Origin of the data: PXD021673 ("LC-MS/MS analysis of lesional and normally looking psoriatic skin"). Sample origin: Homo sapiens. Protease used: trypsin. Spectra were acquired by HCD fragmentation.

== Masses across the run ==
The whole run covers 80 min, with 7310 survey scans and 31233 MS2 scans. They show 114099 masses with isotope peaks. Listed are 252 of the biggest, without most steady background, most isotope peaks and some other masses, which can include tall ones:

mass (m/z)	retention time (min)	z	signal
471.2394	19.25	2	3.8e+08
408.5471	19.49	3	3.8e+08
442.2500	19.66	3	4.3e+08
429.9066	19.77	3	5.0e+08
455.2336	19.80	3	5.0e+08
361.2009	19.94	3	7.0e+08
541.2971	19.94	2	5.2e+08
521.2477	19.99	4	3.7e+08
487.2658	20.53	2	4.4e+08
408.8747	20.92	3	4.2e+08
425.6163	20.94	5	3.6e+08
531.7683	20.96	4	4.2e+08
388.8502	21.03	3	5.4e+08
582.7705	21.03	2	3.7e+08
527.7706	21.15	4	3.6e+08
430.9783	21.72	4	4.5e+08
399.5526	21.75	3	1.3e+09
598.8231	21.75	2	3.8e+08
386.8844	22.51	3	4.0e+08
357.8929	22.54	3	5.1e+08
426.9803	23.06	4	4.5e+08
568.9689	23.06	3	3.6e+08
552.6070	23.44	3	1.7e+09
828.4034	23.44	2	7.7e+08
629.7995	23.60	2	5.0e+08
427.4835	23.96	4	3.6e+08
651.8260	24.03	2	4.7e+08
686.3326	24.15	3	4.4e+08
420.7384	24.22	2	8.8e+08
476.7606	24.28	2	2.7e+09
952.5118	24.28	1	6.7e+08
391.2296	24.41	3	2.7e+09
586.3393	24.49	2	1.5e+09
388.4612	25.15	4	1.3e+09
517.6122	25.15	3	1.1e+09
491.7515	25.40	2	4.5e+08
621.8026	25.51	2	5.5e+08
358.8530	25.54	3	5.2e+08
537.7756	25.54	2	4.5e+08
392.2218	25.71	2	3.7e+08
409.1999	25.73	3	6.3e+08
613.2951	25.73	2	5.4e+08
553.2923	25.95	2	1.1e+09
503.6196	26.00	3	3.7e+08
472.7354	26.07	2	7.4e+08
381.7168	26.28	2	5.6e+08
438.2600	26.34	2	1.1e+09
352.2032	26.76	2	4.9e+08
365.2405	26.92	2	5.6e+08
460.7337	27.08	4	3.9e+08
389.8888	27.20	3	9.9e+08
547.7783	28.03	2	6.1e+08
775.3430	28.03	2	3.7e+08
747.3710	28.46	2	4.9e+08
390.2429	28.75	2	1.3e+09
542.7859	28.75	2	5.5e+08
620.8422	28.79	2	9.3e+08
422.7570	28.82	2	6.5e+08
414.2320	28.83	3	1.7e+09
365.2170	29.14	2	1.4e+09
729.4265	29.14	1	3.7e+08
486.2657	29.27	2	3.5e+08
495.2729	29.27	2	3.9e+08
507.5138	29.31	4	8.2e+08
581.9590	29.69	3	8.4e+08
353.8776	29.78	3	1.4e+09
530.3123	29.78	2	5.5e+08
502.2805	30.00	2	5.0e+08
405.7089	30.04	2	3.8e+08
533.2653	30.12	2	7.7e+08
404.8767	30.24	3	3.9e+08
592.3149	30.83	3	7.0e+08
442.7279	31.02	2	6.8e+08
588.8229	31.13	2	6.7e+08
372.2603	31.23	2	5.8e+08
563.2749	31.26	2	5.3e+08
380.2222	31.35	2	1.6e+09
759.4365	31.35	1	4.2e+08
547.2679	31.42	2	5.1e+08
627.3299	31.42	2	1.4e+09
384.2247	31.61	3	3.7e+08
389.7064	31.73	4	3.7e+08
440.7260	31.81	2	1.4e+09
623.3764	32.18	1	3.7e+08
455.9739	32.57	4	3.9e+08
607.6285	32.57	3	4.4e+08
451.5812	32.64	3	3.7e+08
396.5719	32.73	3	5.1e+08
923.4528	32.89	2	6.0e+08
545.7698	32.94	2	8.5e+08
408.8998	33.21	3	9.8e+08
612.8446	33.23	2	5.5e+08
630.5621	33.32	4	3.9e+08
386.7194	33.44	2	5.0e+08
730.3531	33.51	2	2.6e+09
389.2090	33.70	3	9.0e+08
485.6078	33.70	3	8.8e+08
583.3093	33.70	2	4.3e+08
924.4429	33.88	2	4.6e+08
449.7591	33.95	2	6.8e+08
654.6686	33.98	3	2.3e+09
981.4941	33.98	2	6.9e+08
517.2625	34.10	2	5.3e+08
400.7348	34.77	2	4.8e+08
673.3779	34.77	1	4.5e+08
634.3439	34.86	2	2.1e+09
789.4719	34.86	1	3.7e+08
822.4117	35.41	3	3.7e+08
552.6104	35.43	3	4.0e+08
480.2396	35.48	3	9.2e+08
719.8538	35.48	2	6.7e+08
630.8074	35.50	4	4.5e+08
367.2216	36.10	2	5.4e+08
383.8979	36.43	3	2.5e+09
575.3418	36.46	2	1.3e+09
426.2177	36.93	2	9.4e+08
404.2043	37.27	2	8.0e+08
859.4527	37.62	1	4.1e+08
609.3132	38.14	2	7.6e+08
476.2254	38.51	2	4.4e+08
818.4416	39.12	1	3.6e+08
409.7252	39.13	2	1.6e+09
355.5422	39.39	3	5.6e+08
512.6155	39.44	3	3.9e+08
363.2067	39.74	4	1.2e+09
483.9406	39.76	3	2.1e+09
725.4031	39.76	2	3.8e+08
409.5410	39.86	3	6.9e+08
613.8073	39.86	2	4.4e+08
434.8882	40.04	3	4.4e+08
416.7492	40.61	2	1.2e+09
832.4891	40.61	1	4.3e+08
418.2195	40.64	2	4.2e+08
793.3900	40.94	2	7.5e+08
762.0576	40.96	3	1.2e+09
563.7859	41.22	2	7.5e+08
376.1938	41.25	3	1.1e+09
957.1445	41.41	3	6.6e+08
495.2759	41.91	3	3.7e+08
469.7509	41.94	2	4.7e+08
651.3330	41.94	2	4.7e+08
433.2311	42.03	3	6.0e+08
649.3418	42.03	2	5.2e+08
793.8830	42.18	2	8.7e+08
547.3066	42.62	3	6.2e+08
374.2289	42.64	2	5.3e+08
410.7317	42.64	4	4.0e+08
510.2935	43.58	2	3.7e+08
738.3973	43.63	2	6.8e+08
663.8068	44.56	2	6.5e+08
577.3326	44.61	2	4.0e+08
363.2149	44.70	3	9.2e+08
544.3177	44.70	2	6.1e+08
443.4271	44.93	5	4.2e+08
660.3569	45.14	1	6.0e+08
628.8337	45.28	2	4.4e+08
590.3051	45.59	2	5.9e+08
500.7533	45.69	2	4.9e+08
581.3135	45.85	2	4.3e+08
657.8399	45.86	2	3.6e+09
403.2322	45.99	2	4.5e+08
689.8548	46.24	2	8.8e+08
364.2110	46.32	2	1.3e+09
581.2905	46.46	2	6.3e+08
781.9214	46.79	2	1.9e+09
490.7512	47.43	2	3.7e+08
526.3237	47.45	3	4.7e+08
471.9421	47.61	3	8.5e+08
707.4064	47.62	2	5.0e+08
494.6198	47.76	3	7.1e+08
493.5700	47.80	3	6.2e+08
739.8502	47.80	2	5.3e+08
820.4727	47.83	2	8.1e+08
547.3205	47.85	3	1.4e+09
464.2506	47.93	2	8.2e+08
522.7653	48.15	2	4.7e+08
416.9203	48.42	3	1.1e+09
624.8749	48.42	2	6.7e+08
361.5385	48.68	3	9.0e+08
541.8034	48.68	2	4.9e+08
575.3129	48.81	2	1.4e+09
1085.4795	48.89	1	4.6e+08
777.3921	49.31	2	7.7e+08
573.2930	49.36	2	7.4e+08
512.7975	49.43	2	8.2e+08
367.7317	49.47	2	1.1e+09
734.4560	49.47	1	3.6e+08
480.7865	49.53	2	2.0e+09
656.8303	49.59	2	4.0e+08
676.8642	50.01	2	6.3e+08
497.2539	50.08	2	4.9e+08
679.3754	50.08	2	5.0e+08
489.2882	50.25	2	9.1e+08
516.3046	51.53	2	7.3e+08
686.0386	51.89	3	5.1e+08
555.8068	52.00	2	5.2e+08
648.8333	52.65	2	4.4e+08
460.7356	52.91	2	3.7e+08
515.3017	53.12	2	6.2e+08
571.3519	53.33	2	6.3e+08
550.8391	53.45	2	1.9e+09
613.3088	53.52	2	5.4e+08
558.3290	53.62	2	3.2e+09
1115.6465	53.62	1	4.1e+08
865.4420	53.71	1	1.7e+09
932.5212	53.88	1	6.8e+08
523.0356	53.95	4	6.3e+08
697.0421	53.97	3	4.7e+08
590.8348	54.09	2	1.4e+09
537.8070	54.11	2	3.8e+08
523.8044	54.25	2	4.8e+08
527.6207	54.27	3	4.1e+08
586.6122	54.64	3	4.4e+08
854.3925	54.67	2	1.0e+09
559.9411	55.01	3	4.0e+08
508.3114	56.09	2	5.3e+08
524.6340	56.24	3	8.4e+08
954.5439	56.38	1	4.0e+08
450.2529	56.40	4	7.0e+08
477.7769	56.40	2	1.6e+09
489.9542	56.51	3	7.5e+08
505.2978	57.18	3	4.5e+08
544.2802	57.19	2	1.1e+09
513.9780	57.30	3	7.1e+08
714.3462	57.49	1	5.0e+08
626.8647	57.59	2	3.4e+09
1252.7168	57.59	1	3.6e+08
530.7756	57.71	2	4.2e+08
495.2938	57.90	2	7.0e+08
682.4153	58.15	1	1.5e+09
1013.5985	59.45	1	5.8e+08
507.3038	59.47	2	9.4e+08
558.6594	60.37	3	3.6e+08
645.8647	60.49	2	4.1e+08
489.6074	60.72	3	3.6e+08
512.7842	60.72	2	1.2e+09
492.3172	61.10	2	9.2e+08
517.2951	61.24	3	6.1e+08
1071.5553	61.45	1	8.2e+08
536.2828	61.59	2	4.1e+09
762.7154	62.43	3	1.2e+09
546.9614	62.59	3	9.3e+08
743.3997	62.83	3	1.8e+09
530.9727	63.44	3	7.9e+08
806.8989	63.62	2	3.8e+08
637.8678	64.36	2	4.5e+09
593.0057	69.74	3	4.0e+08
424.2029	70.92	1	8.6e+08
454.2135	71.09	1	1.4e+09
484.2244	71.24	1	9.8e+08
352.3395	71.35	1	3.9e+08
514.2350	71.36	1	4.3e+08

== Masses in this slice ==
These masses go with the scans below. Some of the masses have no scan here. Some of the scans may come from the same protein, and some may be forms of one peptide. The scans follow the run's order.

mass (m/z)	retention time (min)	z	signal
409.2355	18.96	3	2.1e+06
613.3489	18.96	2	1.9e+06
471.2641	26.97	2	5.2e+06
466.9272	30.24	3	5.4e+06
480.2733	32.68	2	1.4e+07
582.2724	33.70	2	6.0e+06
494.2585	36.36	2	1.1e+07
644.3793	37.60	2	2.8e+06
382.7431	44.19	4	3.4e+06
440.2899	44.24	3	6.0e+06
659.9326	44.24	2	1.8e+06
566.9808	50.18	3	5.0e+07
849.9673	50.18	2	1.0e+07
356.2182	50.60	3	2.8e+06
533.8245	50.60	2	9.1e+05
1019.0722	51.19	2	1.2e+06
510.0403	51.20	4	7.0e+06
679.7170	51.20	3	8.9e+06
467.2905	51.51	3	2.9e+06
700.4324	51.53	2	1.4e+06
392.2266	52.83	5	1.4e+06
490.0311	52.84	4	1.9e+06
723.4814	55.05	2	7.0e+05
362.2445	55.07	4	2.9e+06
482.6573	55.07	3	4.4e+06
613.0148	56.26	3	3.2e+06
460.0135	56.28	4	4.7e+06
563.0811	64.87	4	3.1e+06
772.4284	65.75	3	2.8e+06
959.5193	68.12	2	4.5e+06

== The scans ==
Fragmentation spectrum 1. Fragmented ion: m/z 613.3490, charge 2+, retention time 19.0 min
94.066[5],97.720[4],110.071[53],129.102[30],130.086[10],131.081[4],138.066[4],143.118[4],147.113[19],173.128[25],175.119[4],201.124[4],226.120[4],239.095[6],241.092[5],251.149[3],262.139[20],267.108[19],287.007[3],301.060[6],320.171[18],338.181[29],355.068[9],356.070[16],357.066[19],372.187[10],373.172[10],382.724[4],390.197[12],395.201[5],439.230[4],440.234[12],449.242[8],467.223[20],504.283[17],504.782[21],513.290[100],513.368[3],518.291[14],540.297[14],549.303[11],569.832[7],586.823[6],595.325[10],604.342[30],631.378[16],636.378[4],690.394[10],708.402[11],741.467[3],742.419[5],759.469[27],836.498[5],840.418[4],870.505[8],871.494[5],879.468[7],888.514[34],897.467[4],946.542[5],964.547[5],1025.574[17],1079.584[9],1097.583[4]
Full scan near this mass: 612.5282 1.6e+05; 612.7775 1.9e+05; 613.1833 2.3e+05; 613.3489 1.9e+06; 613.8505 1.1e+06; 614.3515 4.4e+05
Assigned peaks: y1 (147.113); y2 (262.139); y3 (390.197); y4 (518.291); y5 (631.378); y6 (759.469); y7 (888.514); y8 (1025.574); y8(2+) (513.290); y9(2+) (569.832); b2 (201.124); b3 (338.181); b4 (467.223); b5 (595.325); b6 (708.402); b7 (836.498); b8 (964.547); b9 (1079.584); b9(2+) (540.297); y1-H2O (129.102); y1-NH3 (130.086); y3-H2O (372.187); y3-NH3 (373.172); y6-H2O (741.467); y7-H2O (870.505); y7-NH3 (871.494); y8-H2O(2+) (504.283); y8-NH3(2+) (504.782); b3-H2O (320.171); b6-H2O (690.394); b8-H2O (946.542); a2 (173.128); a4 (439.230); prec-H2O(2+) (604.342); LH internal (251.149); HE internal (267.108); HEK internal (395.201); imm. H (110.071)
Rank 1: SLHEKLKQDK
Probability: 99%
Other candidates: -
Protein: Periostin (POSTN, Q15063)

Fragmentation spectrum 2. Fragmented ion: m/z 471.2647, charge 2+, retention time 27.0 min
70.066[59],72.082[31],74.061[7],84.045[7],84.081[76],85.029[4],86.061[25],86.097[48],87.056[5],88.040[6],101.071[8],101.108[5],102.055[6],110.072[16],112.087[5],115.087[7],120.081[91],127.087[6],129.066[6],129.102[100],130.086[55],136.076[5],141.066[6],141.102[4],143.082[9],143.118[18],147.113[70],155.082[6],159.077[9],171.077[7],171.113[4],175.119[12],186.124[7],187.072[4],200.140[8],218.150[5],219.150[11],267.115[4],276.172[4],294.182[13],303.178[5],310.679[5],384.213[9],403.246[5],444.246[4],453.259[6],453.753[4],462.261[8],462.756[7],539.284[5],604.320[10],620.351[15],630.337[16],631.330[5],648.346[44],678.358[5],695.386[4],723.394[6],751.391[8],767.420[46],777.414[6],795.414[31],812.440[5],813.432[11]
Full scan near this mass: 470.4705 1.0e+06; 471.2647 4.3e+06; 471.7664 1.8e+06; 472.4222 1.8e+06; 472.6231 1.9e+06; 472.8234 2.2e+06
Assigned peaks: y1 (147.113); y2 (294.182); y5 (539.284); y6 (695.386); b3 (403.246); b6 (648.346); b7 (795.414); y1-H2O (129.102); y1-NH3 (130.086); y2-H2O (276.172); y6-NH3 (678.358); b6-H2O (630.337); a2 (219.150); a6 (620.351); a7 (767.420); prec-H2O(2+) (462.261); prec-NH3(2+) (462.756); imm. V (72.082); imm. T (74.061); imm. K-NH3 (84.081); imm. K (101.108); imm. R-NH3 (112.087); imm. F (120.081)
Rank 1: FVRGSTFK
Probability: 98%
Other candidates: -
Protein: Periostin (POSTN, Q15063)

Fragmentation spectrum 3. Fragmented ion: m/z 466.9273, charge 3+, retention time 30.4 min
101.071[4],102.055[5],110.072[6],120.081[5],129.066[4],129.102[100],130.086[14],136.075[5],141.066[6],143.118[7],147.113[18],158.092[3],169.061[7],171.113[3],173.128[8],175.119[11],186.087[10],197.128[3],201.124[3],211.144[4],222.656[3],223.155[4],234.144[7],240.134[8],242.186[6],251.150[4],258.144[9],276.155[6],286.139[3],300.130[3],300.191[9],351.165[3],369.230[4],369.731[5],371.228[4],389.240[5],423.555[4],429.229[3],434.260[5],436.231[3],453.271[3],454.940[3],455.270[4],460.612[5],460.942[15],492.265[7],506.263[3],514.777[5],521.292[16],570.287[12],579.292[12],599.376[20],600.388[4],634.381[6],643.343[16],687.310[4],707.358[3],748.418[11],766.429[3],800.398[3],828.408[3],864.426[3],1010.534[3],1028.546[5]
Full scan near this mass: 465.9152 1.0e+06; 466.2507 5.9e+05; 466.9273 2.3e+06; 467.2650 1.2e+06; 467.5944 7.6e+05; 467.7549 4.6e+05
Assigned peaks: y1 (147.113); y2 (234.144); y9 (1028.546); y9(2+) (514.777); y10(2+) (579.292); y11(2+) (643.343); y11(3+) (429.229); b2 (242.186); b3 (371.228); y1-H2O (129.102); y1-NH3 (130.086); y9-H2O (1010.534); y9-NH3(2+) (506.263); y10-H2O(2+) (570.287); imm. E (102.055)
Rank 1: LKEPPVDIC[Carbamidomethyl]LSK
Probability: 75%
Other candidates: -
Protein: Leucine-rich repeat protein 1 (LRR1, Q96L50), if the peptide is right

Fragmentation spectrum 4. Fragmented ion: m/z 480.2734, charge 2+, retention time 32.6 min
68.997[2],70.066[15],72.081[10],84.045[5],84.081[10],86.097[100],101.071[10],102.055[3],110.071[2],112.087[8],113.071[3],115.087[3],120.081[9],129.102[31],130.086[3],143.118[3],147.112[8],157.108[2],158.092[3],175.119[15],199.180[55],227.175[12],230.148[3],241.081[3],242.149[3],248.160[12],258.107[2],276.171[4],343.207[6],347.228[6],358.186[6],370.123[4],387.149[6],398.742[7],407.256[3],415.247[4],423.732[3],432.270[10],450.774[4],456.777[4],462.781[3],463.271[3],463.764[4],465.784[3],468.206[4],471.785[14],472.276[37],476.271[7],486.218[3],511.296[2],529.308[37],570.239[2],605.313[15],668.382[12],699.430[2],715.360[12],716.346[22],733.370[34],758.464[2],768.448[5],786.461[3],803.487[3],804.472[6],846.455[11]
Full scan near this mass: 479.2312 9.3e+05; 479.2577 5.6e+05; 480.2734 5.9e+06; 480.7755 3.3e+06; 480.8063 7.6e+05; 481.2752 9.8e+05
Assigned peaks: y1 (147.112); y2 (248.160); y3 (347.228); y4 (476.271); y5 (605.313); y6 (733.370); y7 (846.455); y7(2+) (423.732); b2 (227.175); y1-H2O (129.102); y1-NH3 (130.086); y2-H2O (230.148); y6-H2O (715.360); y6-NH3 (716.346); y6-H2O(2+) (358.186); a2 (199.180); LQ internal (242.149); QE internal (258.107); QEE internal (387.149); QEEV internal (486.218); imm. V (72.081); imm. E-H2O (84.045); imm. K-NH3 (84.081); imm. L/I (86.097); imm. Q (101.071); imm. E (102.055)
Rank 1: LLQEEVTK
Probability: 99%
Other candidates: -
Protein: Periostin (POSTN, Q15063)

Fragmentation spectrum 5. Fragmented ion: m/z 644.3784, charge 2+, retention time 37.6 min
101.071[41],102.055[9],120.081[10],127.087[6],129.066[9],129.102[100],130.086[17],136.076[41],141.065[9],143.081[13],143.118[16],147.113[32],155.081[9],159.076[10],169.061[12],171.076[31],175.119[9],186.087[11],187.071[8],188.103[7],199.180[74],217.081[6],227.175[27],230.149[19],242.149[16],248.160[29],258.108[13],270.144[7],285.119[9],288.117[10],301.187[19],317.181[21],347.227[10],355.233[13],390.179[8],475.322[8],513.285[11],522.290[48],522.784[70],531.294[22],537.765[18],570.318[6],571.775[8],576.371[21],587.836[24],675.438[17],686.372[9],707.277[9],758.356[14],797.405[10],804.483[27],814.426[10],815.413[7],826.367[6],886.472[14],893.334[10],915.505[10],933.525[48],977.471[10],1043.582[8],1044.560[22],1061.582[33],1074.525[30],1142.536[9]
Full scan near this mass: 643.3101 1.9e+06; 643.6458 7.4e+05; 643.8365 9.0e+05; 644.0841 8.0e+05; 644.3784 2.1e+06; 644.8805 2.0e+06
Compared with scan 4, the neutral mass is about 328.21 Da heavier. Recurring here: that scan's b2, y1, y2 and y3. Shifted by that mass, divided by the ion's charge: that scan's y4 to 804.483 (y7 here), y5 to 933.525 (y8 here), y6 to 1061.582 (y9 here), y7(2+) to 587.836 (y10(2+) here).
Assigned peaks: y1 (147.113); y2 (248.160); y3 (347.227); y4 (475.322); y5 (576.371); y6 (675.438); y7 (804.483); y8 (933.525); y9 (1061.582); y9(2+) (531.294); y10(2+) (587.836); b2 (227.175); b3 (355.233); y1-H2O (129.102); y1-NH3 (130.086); y2-H2O (230.149); y8-H2O (915.505); y9-NH3 (1044.560); y9-H2O(2+) (522.290); y9-NH3(2+) (522.784); a2 (199.180); LQ internal (242.149); QE internal (258.108); imm. Q (101.071); imm. E (102.055)
Rank 1: LLQEEVTKVTK
Probability: 99%
Other candidates: -
Protein: Periostin (POSTN, Q15063)

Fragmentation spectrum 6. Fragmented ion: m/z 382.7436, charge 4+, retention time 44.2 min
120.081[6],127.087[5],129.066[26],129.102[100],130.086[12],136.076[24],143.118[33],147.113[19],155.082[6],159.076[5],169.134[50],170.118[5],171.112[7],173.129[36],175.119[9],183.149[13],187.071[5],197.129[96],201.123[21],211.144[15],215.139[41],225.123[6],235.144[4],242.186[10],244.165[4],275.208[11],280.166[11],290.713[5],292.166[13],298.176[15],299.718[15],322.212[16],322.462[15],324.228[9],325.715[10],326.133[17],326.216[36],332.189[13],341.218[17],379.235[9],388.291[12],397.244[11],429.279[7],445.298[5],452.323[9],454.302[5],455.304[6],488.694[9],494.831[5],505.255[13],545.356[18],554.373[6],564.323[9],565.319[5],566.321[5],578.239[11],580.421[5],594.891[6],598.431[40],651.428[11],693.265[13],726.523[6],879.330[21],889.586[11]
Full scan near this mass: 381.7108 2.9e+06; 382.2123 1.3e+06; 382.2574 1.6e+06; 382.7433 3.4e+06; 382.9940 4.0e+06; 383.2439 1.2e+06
Assigned peaks: y1 (147.113); y2 (275.208); y3 (388.291); y5 (598.431); y5(2+) (299.718); y6 (726.523); y7 (889.586); y7(2+) (445.298); y8(2+) (494.831); y9(2+) (545.356); y10(2+) (594.891); y11(3+) (429.279); y11(4+) (322.212); y1-H2O (129.102); y1-NH3 (130.086); b2-H2O (225.123); a2 (215.139); PVT-H2O internal (280.166); PVT internal (298.176); PII internal (324.228); PVTV internal (397.244); KPII internal (452.323); imm. Y (136.076); y11(4+) isotope (322.462)
Rank 1: EIPVTVYKPIIKK
Probability: 99%
Other candidates: -
Protein: a variant or close relative of Periostin (POSTN, Q15063)

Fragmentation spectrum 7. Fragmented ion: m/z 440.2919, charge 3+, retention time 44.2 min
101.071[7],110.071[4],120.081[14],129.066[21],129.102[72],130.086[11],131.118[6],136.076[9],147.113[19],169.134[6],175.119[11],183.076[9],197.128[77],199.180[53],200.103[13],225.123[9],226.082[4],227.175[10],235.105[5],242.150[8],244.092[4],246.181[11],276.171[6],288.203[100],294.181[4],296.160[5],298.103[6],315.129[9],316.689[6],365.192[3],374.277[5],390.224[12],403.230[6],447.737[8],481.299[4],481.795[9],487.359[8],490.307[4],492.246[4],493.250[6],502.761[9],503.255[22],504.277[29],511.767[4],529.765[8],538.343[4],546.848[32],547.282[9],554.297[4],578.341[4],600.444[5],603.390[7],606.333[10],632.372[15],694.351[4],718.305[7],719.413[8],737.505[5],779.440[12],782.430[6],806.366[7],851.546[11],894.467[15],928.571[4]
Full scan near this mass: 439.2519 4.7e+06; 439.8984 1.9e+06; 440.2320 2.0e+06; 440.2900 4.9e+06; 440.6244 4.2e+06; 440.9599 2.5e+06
Assigned peaks: y1 (147.113); y2 (246.181); y3 (374.277); y4 (487.359); y5 (600.444); y6 (737.505); y7 (851.546); y8(2+) (490.307); y9(2+) (546.848); y10(2+) (603.390); b2 (227.175); b6 (719.413); y1-H2O (129.102); y1-NH3 (130.086); y8-NH3(2+) (481.795); a2 (199.180); NHI internal (365.192); LQNH internal (493.250); imm. Q (101.071); imm. H (110.071)
Rank 1: LILQNHILKVK
Probability: 99%
Other candidates: -
Protein: Periostin (POSTN, Q15063)

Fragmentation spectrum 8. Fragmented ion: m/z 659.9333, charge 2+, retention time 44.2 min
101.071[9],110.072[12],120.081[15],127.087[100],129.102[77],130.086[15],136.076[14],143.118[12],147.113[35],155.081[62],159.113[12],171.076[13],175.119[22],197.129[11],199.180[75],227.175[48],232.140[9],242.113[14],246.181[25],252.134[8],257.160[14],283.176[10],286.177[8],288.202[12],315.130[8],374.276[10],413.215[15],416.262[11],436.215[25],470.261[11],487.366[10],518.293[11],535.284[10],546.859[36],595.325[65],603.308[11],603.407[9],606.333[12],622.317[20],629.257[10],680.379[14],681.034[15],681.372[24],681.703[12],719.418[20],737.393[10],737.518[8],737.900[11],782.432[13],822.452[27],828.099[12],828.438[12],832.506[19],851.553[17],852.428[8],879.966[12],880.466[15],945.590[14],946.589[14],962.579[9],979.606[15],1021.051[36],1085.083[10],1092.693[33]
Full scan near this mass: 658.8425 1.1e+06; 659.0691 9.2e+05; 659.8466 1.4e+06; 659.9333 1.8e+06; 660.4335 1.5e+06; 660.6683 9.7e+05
Same neutral mass as scan 7, at another charge and at about the same time. Shared peaks include that scan's b2, b6, y1, y2, y3, y4 and y7.
Assigned peaks: y1 (147.113); y2 (246.181); y3 (374.276); y4 (487.366); y7 (851.553); y8 (979.606); y9 (1092.693); b2 (227.175); b6 (719.418); b7 (832.506); b8 (945.590); y1-H2O (129.102); y1-NH3 (130.086); y8-NH3 (962.579); a2 (199.180); imm. Q (101.071); imm. H (110.072); b8 isotope (946.589)
Rank 1: LILQNHILKVK
Probability: 99%
Other candidates: -
Protein: Periostin (POSTN, Q15063)

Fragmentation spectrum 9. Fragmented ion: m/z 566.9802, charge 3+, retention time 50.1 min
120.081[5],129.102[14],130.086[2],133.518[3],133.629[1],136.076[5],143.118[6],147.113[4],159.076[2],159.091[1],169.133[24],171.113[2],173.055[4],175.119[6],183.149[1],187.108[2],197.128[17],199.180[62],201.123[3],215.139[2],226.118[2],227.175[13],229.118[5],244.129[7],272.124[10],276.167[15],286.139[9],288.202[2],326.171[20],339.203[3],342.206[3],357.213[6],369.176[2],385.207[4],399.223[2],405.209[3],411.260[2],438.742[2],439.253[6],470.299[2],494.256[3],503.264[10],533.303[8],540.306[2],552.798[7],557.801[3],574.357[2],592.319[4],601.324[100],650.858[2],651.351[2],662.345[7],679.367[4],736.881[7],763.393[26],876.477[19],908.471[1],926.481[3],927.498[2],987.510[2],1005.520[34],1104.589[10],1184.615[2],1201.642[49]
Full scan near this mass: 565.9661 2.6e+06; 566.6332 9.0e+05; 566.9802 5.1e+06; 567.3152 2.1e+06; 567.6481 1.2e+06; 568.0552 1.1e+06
Assigned peaks: y1 (175.119); y2 (276.167); y3 (405.209); y4 (533.303); y5 (662.345); y6 (763.393); y7 (876.477); y7(2+) (438.742); y8 (1005.520); y8(2+) (503.264); y9 (1104.589); y9(2+) (552.798); y10 (1201.642); y10(2+) (601.324); y11(2+) (650.858); y12(2+) (679.367); y13(2+) (736.881); b2 (227.175); b4 (399.223); y8-H2O (987.510); y8-H2O(2+) (494.256); y10-NH3 (1184.615); y10-H2O(2+) (592.319); a2 (199.180); VP-CO internal (169.133); DG internal (173.055); VP internal (197.128); ID-CO internal (201.123); IT internal (215.139); ID internal (229.118); DGV internal (272.124); IDG internal (286.139); PVE internal (326.171); DGVP internal (369.176); IDGV internal (385.207); PVEI internal (439.253); PVEIT internal (540.306)
Rank 1: IIDGVPVEITEKETR
Probability: 99%
Other candidates: -
Protein: Periostin (POSTN, Q15063)

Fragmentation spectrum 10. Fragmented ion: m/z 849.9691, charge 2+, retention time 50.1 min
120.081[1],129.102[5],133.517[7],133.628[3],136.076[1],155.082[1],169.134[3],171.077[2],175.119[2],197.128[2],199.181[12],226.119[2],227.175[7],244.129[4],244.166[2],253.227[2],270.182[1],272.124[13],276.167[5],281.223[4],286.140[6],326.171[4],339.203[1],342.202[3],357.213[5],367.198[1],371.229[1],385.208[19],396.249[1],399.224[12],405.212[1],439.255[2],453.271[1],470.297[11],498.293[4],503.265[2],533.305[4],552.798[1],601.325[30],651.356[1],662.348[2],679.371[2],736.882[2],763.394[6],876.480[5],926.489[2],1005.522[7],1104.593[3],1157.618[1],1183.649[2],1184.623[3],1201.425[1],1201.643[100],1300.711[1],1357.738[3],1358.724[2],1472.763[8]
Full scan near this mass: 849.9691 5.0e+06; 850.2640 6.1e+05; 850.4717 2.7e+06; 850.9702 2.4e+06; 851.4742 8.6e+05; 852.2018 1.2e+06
The same neutral mass as scan 9, in a different charge state and at about the same time. The peaks in common include scan 9's y8, y8(2+), y9, y9(2+), y10, y10(2+), y12(2+) and y13(2+).
Assigned peaks: y1 (175.119); y2 (276.167); y3 (405.212); y4 (533.305); y5 (662.348); y6 (763.394); y7 (876.480); y8 (1005.522); y8(2+) (503.265); y9 (1104.593); y9(2+) (552.798); y10 (1201.643); y10(2+) (601.325); y11 (1300.711); y12 (1357.738); y12(2+) (679.371); y13 (1472.763); y13(2+) (736.882); b2 (227.175); b3 (342.202); b4 (399.224); b5 (498.293); y10-NH3 (1184.623); a2 (199.181); a4 (371.229); a5 (470.297); VP-CO internal (169.134); VP internal (197.128); DGV internal (272.124); IDG internal (286.140); PVE internal (326.171); IDGV internal (385.208); PVEI internal (439.255)
Rank 1: IIDGVPVEITEKETR
Probability: 99%
Other candidates: -
Protein: Periostin (POSTN, Q15063)

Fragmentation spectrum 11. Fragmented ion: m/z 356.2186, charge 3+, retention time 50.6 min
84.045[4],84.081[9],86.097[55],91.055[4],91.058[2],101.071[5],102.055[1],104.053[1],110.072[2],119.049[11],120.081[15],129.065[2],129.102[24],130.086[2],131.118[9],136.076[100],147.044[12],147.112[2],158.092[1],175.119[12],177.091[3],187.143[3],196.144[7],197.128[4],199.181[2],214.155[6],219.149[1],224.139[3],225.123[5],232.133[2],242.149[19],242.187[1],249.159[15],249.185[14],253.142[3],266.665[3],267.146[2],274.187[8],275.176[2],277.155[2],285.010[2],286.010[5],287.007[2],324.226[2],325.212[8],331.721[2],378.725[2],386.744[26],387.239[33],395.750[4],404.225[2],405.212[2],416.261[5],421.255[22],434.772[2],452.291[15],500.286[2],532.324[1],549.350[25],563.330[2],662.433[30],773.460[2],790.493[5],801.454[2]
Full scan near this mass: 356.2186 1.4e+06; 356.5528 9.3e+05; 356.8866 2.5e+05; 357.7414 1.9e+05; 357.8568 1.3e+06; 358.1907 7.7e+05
Assigned peaks: y1 (175.119); y2 (274.187); y3 (421.255); y4 (549.350); y4(2+) (275.176); y5 (662.433); y5(2+) (331.721); y6 (790.493); y6(2+) (395.750); y7(2+) (452.291); b2 (277.155); b3 (405.212); y1-NH3 (158.092); y3-NH3 (404.225); y4-NH3 (532.324); y4-NH3(2+) (266.665); y6-NH3 (773.460); y6-NH3(2+) (387.239); b4-H2O (500.286); a2 (249.159); IQ-CO internal (214.155); IQ internal (242.149); IK internal (242.187); imm. Q-NH3 (84.045); imm. K-NH3 (84.081); imm. L/I (86.097); imm. Q (101.071); imm. F (120.081); imm. Y (136.076)
Rank 1: YIQIKFVR
Probability: 99%
Other candidates: -
Protein: Periostin (POSTN, Q15063)

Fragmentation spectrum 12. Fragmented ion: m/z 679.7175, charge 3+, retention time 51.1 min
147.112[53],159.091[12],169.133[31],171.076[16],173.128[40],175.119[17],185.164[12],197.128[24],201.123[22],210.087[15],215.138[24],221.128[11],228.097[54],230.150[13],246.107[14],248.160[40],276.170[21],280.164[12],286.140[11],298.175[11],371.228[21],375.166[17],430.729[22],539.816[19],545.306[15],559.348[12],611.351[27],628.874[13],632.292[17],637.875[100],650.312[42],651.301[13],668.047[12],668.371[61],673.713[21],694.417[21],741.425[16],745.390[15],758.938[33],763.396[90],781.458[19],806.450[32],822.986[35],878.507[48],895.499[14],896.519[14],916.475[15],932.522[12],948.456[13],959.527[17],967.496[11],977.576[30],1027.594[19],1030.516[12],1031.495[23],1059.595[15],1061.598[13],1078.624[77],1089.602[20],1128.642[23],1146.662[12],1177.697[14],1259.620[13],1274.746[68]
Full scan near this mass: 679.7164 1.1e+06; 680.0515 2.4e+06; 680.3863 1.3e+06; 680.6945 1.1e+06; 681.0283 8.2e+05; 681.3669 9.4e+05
Assigned peaks: y1 (147.112); y2 (248.160); y5 (559.348); y7 (878.507); y8 (977.576); y9 (1078.624); y9(2+) (539.816); y10 (1177.697); y11 (1274.746); y11(2+) (637.875); y12(2+) (694.417); y13(2+) (758.938); y14(2+) (822.986); y15(2+) (896.519); b3 (246.107); b6 (650.312); b7 (763.396); b8(2+) (430.729); b16(2+) (895.499); y2-H2O (230.150); y9-NH3 (1061.598); y11-H2O(2+) (628.874); b3-H2O (228.097); b4-H2O (375.166); b7-H2O (745.390); prec-H2O(3+) (673.713); PV-CO internal (169.133); VT-CO internal (173.128); PV internal (197.128); VT internal (201.123); TL internal (215.138); FK internal (276.170); PVT-H2O internal (280.164); PVT internal (298.175); KEI internal (371.228)
Rank 1: GSTFKEIPVTVYRPTLTK
Probability: 99%
Other candidates: -
Protein: a variant or close relative of Periostin (POSTN, Q15063)

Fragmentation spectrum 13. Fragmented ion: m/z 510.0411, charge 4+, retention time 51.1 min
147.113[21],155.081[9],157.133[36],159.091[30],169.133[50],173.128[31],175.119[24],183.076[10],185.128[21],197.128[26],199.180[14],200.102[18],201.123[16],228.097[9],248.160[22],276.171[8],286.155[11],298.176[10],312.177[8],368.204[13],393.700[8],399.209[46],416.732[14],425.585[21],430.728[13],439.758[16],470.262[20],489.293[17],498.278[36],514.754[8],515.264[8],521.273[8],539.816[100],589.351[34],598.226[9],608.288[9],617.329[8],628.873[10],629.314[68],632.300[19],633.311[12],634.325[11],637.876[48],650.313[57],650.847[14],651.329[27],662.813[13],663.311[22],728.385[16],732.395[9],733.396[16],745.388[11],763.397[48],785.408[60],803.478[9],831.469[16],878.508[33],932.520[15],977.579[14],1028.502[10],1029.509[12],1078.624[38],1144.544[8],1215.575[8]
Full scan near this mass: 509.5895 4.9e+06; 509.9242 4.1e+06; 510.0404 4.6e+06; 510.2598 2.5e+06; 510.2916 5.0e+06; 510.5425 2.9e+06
Same neutral mass as scan 12, at another charge and at about the same time. Shared peaks include that scan's b8(2+), y1, y2, y7, y8, y9, y9(2+) and y11(2+).
Assigned peaks: y1 (147.113); y2 (248.160); y7 (878.508); y7(2+) (439.758); y8 (977.579); y8(2+) (489.293); y9 (1078.624); y9(2+) (539.816); y10(2+) (589.351); y11(2+) (637.876); y11(3+) (425.585); b5 (521.273); b6 (650.313); b7 (763.397); b8(2+) (430.728); y11-H2O(2+) (628.873); b3-H2O (228.097); b6-H2O (632.300); b7-H2O (745.388); PVT internal (298.176)
Rank 1: GSTFKEIPVTVYRPTLTK
Probability: 99%
Other candidates: -
Protein: a variant or close relative of Periostin (POSTN, Q15063)

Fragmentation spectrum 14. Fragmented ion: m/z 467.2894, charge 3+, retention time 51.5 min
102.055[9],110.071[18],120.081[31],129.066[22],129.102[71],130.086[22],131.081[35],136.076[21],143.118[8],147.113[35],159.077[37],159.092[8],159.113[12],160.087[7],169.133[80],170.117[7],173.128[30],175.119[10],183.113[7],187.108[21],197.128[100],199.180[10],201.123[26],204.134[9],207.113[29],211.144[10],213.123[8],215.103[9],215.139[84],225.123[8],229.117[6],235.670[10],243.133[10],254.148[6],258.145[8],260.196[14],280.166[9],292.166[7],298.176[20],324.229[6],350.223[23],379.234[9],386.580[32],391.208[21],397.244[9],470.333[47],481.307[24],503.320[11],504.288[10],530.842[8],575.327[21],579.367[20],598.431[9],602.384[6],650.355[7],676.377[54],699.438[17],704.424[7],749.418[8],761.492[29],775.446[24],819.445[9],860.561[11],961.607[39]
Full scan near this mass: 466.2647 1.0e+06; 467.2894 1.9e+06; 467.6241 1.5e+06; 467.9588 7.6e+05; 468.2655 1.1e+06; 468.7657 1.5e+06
Compared with scan 6, this peptide measures about 128.10 Da lighter. Recurring here: scan 6's y1. Shifted by that mass, divided by the ion's charge: scan 6's y3 to 260.196 (y2 here), y5 to 470.333 (y4 here), y5(2+) to 235.670 (y4(2+) here), y6 to 598.431 (y5 here), y7 to 761.492 (y6 here).
Assigned peaks: y1 (147.113); y2 (260.196); y4 (470.333); y4(2+) (235.670); y5 (598.431); y6 (761.492); y7 (860.561); y8 (961.607); y8(2+) (481.307); y9(2+) (530.842); y10(2+) (579.367); y10(3+) (386.580); b2 (243.133); y1-H2O (129.102); y1-NH3 (130.086); b2-H2O (225.123); a1 (102.055); a2 (215.139); PVT-H2O internal (280.166); PVT internal (298.176); PII internal (324.229); PVTV internal (397.244); imm. Y (136.076)
Rank 1: EIPVTVYKPIIK
Probability: 99%
Other candidates: -
Protein: a variant or close relative of Periostin (POSTN, Q15063)

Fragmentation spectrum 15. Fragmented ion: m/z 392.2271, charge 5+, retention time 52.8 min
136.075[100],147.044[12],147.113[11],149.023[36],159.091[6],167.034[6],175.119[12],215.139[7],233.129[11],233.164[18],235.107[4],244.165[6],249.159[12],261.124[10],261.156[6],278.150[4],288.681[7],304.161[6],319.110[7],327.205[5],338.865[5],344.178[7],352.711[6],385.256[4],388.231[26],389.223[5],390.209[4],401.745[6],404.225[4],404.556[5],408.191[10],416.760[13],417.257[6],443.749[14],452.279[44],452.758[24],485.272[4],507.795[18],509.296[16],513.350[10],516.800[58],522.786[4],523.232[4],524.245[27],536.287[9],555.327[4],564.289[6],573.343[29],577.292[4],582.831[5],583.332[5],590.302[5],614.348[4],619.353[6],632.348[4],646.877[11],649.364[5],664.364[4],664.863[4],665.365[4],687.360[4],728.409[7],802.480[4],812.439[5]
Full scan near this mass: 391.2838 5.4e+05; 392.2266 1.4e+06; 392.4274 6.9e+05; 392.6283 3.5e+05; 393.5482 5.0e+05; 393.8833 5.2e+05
Assigned peaks: y1 (147.113); y4 (513.350); y6(2+) (416.760); y7(2+) (452.279); y8(2+) (516.800); y9(2+) (573.343); y10(2+) (646.877); y11(2+) (728.409); b5 (665.365); b6 (812.439); y8-H2O(2+) (507.795); b4-NH3 (485.272); a2 (249.159); PY-CO internal (233.129); AY internal (235.107); PY internal (261.124); PYF internal (408.191); KPYF internal (536.287); imm. Y (136.075)
Rank 1: YLKPYFLEAYRPIRK
Probability: 99%
Other candidates: -
Protein: Transitional endoplasmic reticulum ATPase (VCP, P55072)

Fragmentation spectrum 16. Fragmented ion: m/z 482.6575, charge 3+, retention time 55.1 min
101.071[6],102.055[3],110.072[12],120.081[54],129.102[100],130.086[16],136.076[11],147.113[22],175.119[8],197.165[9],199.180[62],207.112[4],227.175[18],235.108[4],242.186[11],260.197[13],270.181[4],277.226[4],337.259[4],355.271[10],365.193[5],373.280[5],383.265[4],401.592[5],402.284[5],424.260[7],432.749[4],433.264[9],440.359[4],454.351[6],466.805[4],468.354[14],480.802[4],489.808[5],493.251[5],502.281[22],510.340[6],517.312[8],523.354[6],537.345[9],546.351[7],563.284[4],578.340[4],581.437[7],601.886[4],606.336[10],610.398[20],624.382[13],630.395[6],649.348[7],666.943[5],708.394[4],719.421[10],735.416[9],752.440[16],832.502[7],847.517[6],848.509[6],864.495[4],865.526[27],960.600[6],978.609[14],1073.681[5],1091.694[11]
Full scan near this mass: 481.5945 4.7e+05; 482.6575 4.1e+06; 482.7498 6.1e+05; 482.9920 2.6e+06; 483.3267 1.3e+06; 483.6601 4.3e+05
Assigned peaks: y1 (147.113); y2 (260.197); y3 (373.280); y4 (510.340); y5 (624.382); y6 (752.440); y7 (865.526); y7(2+) (433.264); y8 (978.609); y8(2+) (489.808); y9 (1091.694); y9(2+) (546.351); y10(2+) (610.398); y11(2+) (666.943); b2 (227.175); b3 (355.271); b4 (468.354); b5 (581.437); b9 (1073.681); b9(2+) (537.345); y1-H2O (129.102); y1-NH3 (130.086); y2-H2O (242.186); y6-NH3 (735.416); y10-NH3(2+) (601.886); b3-H2O (337.259); a2 (199.180); a4 (440.359); NHI internal (365.193); LQNH internal (493.251); imm. Q (101.071); imm. H (110.072)
Rank 1: LLKLILQNHILK
Probability: 99%
Other candidates: -
Protein: Periostin (POSTN, Q15063)

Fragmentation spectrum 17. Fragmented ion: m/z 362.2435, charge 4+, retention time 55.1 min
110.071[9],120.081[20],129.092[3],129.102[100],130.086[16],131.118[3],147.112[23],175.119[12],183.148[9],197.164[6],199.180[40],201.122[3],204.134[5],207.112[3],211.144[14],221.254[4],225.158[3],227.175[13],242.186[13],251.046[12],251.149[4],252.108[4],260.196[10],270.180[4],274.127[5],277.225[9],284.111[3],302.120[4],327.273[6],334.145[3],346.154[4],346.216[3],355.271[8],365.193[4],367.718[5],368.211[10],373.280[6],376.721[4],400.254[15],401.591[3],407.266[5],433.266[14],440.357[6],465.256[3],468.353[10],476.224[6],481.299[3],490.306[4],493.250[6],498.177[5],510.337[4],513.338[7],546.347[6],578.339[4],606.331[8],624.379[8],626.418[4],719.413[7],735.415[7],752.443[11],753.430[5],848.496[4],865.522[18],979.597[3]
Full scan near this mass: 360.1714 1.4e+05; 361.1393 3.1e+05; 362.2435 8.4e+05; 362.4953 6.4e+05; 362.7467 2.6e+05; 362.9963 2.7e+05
The same neutral mass as scan 16, in a different charge state and at about the same time. Shared peaks include scan 16's y2, y3, y4, y5, y6, y7, y7(2+) and y9(2+).
Assigned peaks: y1 (147.112); y2 (260.196); y3 (373.280); y4 (510.337); y5 (624.379); y6 (752.443); y6(2+) (376.721); y7 (865.522); y7(2+) (433.266); y9(2+) (546.347); y10(3+) (407.266); b2 (227.175); b3 (355.271); b4 (468.353); y1-H2O (129.102); y1-NH3 (130.086); y2-H2O (242.186); y6-NH3 (735.415); y6-NH3(2+) (368.211); y7-NH3 (848.496); y8-NH3(2+) (481.299); a2 (199.180); a3 (327.273); a4 (440.357); HI internal (251.149); NH internal (252.108); NHI internal (365.193); LQNH internal (493.250); imm. H (110.071)
Rank 1: LLKLILQNHILK
Probability: 99%
Other candidates: -
Protein: Periostin (POSTN, Q15063)

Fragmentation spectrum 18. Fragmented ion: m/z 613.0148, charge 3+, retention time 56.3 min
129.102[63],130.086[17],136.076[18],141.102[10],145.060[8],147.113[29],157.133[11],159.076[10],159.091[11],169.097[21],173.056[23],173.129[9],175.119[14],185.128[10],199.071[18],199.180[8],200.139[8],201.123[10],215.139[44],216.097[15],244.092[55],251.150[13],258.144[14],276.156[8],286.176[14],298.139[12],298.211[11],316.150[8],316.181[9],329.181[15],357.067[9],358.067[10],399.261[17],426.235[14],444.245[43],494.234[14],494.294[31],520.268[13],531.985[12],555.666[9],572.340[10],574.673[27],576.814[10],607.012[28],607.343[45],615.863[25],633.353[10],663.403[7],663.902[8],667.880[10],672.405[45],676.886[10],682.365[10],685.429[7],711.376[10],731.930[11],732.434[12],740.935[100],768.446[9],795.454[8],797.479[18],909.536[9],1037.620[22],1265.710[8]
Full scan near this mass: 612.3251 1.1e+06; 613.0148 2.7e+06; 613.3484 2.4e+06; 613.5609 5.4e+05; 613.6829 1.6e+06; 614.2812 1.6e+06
Assigned peaks: y1 (147.113); y2 (276.156); y4 (444.245); y5 (572.340); y6 (685.429); y10(2+) (615.863); y11(2+) (672.405); y12(2+) (740.935); y13(2+) (797.479); y13(3+) (531.985); y14(3+) (555.666); y15(3+) (574.673); b2 (173.056); b3 (244.092); b5 (494.234); b9(2+) (520.268); b10(2+) (576.814); b11 (1265.710); b11(2+) (633.353); y1-H2O (129.102); y1-NH3 (130.086); y2-H2O (258.144); y3-H2O (329.181); y4-H2O (426.235); y8-H2O (909.536); y11-H2O(2+) (663.403); y12-H2O(2+) (731.930); a2 (145.060); a3 (216.097); prec-H2O(3+) (607.012); prec-NH3(3+) (607.343); PA-CO internal (141.102); AI-CO internal (157.133); PA internal (169.097); AI internal (185.128); IH internal (251.150); PAE internal (298.139); y11-H2O(2+) isotope (663.902); y12-H2O(2+) isotope (732.434)
Rank 1: N[Deamidated]GAIHIFREIIKPAEK
Probability: 98%
Other candidates: -
Protein: Periostin (POSTN, Q15063)

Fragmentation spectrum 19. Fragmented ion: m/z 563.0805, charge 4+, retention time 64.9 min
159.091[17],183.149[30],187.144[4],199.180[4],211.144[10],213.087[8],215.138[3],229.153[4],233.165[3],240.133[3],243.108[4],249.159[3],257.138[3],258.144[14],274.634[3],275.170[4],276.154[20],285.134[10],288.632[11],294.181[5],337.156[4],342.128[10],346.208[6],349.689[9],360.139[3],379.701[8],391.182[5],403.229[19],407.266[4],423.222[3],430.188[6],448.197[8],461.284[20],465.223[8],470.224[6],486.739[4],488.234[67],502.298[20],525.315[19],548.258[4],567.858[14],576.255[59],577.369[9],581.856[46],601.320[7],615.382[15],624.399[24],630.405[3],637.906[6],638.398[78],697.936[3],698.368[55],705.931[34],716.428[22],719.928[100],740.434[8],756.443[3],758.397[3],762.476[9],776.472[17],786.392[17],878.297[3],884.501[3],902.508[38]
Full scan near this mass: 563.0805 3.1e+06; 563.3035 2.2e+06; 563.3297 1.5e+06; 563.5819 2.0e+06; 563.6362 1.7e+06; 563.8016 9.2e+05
Assigned peaks: y2 (276.154); y3 (391.182); y4 (488.234); y5 (601.320); y6 (698.368); y6(2+) (349.689); b8(2+) (461.284); b9(2+) (525.315); b10(2+) (581.856); b11(2+) (638.398); b12(2+) (719.928); b13(2+) (776.472); y2-H2O (258.144); y4-H2O (470.224); a2 (199.180); IP-CO internal (183.149); IP internal (211.144); PD internal (213.087); PDE internal (342.128); PLPD internal (423.222)
Rank 1: ILRPGRLDQLIYIPLPDEK
Probability: 99%
Other candidates: -
Protein: Transitional endoplasmic reticulum ATPase (VCP, P55072)

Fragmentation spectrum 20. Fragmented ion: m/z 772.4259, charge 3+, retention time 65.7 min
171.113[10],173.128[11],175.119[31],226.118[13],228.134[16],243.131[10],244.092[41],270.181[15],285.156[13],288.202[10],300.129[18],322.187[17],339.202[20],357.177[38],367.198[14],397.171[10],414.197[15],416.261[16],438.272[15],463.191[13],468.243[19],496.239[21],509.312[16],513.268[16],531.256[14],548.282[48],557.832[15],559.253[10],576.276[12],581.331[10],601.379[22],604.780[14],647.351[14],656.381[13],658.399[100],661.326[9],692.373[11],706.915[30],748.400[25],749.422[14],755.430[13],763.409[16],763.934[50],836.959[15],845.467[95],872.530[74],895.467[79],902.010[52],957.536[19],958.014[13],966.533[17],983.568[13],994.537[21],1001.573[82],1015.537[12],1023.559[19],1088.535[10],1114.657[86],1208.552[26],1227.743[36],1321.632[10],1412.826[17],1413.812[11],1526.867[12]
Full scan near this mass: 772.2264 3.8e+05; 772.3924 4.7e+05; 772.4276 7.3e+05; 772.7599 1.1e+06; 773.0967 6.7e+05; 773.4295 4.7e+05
Assigned peaks: y1 (175.119); y2 (288.202); y3 (416.261); y5 (601.379); y6 (658.399); y8 (872.530); y9 (1001.573); y10 (1114.657); y10(2+) (557.832); y11 (1227.743); y13 (1412.826); y13(2+) (706.915); y14 (1526.867); y14(2+) (763.934); y15(2+) (845.467); y16(2+) (902.010); y17(2+) (966.533); y18(2+) (1023.559); b3 (270.181); b5 (513.268); b10 (1088.535); y9-H2O (983.568); y14-NH3(2+) (755.430); y15-NH3(2+) (836.959); y17-NH3(2+) (958.014); b4-NH3 (367.198); b5-NH3 (496.239); GL internal (171.113); LN internal (228.134); NE internal (244.092); GLN internal (285.156); NGQ internal (300.129); LNE internal (357.177); GLNE internal (414.197); YNGQ internal (463.191)
Rank 1: VGLNELYNGQILETIGGKQLR
Probability: 99%
Other candidates: -
Protein: Periostin (POSTN, Q15063)
Likely also present: AELQHIATDDNLVFTVPEFR (3+, m/z 772.39): y2 (322.187); y4 (548.282); y5 (647.351); b6 (692.373); y6 (748.400); b7 (763.409); y7 (895.467); y8 (994.537); b11 (1208.552); b12 (1321.632)

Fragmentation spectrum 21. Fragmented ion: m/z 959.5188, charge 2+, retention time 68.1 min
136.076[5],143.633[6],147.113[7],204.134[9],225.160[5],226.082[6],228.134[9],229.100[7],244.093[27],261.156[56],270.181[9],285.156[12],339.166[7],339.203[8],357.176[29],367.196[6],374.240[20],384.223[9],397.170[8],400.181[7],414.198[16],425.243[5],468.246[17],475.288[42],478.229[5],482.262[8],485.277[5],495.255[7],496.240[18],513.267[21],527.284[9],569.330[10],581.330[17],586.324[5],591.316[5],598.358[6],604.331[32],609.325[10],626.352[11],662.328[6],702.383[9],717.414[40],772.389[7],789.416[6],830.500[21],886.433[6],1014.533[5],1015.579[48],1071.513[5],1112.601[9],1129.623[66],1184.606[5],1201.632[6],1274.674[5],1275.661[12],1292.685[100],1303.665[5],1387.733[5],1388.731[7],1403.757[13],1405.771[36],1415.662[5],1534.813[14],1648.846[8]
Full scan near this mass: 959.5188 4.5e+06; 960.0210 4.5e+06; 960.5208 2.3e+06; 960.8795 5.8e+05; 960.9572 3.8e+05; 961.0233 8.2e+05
Against scan 20, the neutral mass is about 397.23 Da lighter. Recurring here: scan 20's b3 and b5. Moved by the same mass: that scan's y8 to 475.288 (y5 here), y9 to 604.331 (y6 here), y10 to 717.414 (y7 here), y11 to 830.500 (y8 here), y13 to 1015.579 (y10 here).
Assigned peaks: y1 (147.113); y2 (204.134); y3 (261.156); y4 (374.240); y5 (475.288); y6 (604.331); y7 (717.414); y8 (830.500); y10 (1015.579); y11 (1129.623); y12 (1292.685); y13 (1405.771); y14 (1534.813); y15 (1648.846); b3 (270.181); b4 (384.223); b5 (513.267); b6 (626.352); b7 (789.416); b11 (1201.632); y6-H2O (586.324); y11-NH3 (1112.601); y12-H2O (1274.674); y12-NH3 (1275.661); b4-NH3 (367.196); b5-H2O (495.255); b5-NH3 (496.240); b6-NH3 (609.325); b7-NH3 (772.389); b8-NH3 (886.433); b10-NH3 (1071.513); b11-NH3 (1184.606); a6 (598.358); NE-H2O internal (226.082); LN internal (228.134); NE internal (244.093); GLN internal (285.156); LNE-H2O internal (339.166); LNE internal (357.176); GLNE internal (414.198); imm. Y (136.076)
Rank 1: VGLNELYNGQILETIGGK
Probability: 99%
Other candidates: -
Protein: Periostin (POSTN, Q15063)

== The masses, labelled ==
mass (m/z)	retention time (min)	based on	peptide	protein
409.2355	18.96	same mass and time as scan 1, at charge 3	SLHEKLKQDK	POSTN
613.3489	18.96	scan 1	SLHEKLKQDK	POSTN
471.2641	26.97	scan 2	FVRGSTFK	POSTN
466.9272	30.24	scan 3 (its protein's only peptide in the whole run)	LKEPPVDIC[Carbamidomethyl]LSK (uncertain)	LRR1, if the peptide is right (rests on one peptide)
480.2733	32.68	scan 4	LLQEEVTK	POSTN
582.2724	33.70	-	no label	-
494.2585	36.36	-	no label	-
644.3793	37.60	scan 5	LLQEEVTKVTK	POSTN
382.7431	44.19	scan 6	EIPVTVYKPIIKK	a variant or close relative of POSTN
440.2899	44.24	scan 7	LILQNHILKVK	POSTN
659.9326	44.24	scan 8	LILQNHILKVK	POSTN
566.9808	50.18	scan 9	IIDGVPVEITEKETR	POSTN
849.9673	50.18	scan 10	IIDGVPVEITEKETR	POSTN
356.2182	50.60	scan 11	YIQIKFVR	POSTN
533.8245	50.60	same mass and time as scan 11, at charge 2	YIQIKFVR	POSTN
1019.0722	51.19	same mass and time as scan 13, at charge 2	GSTFKEIPVTVYRPTLTK	a variant or close relative of POSTN
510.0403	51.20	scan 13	GSTFKEIPVTVYRPTLTK	a variant or close relative of POSTN
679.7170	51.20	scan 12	GSTFKEIPVTVYRPTLTK	a variant or close relative of POSTN
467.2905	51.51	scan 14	EIPVTVYKPIIK	a variant or close relative of POSTN
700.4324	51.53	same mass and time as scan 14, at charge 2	EIPVTVYKPIIK	a variant or close relative of POSTN
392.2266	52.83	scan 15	YLKPYFLEAYRPIRK	VCP
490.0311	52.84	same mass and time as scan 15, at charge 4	YLKPYFLEAYRPIRK	VCP
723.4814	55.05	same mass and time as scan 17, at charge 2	LLKLILQNHILK	POSTN
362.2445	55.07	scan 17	LLKLILQNHILK	POSTN
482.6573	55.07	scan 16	LLKLILQNHILK	POSTN
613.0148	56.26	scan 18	N[Deamidated]GAIHIFREIIKPAEK	POSTN
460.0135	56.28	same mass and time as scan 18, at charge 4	N[Deamidated]GAIHIFREIIKPAEK	POSTN
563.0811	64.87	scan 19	ILRPGRLDQLIYIPLPDEK	VCP
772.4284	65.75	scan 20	VGLNELYNGQILETIGGKQLR	POSTN
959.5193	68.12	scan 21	VGLNELYNGQILETIGGK	POSTN

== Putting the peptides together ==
- Scans 1, 2, 4, 5, 6, 7, 8, 9, 10, 11, 12, 13, 14, 16, 17, 18, 20 and 21: 14 peptides of Periostin (POSTN, Q15063) or of its close relatives.
- Scans 15 and 19: 2 peptides of Transitional endoplasmic reticulum ATPase (VCP, P55072). These scans cover residues 134-148 and 633-651 of its 806 residues.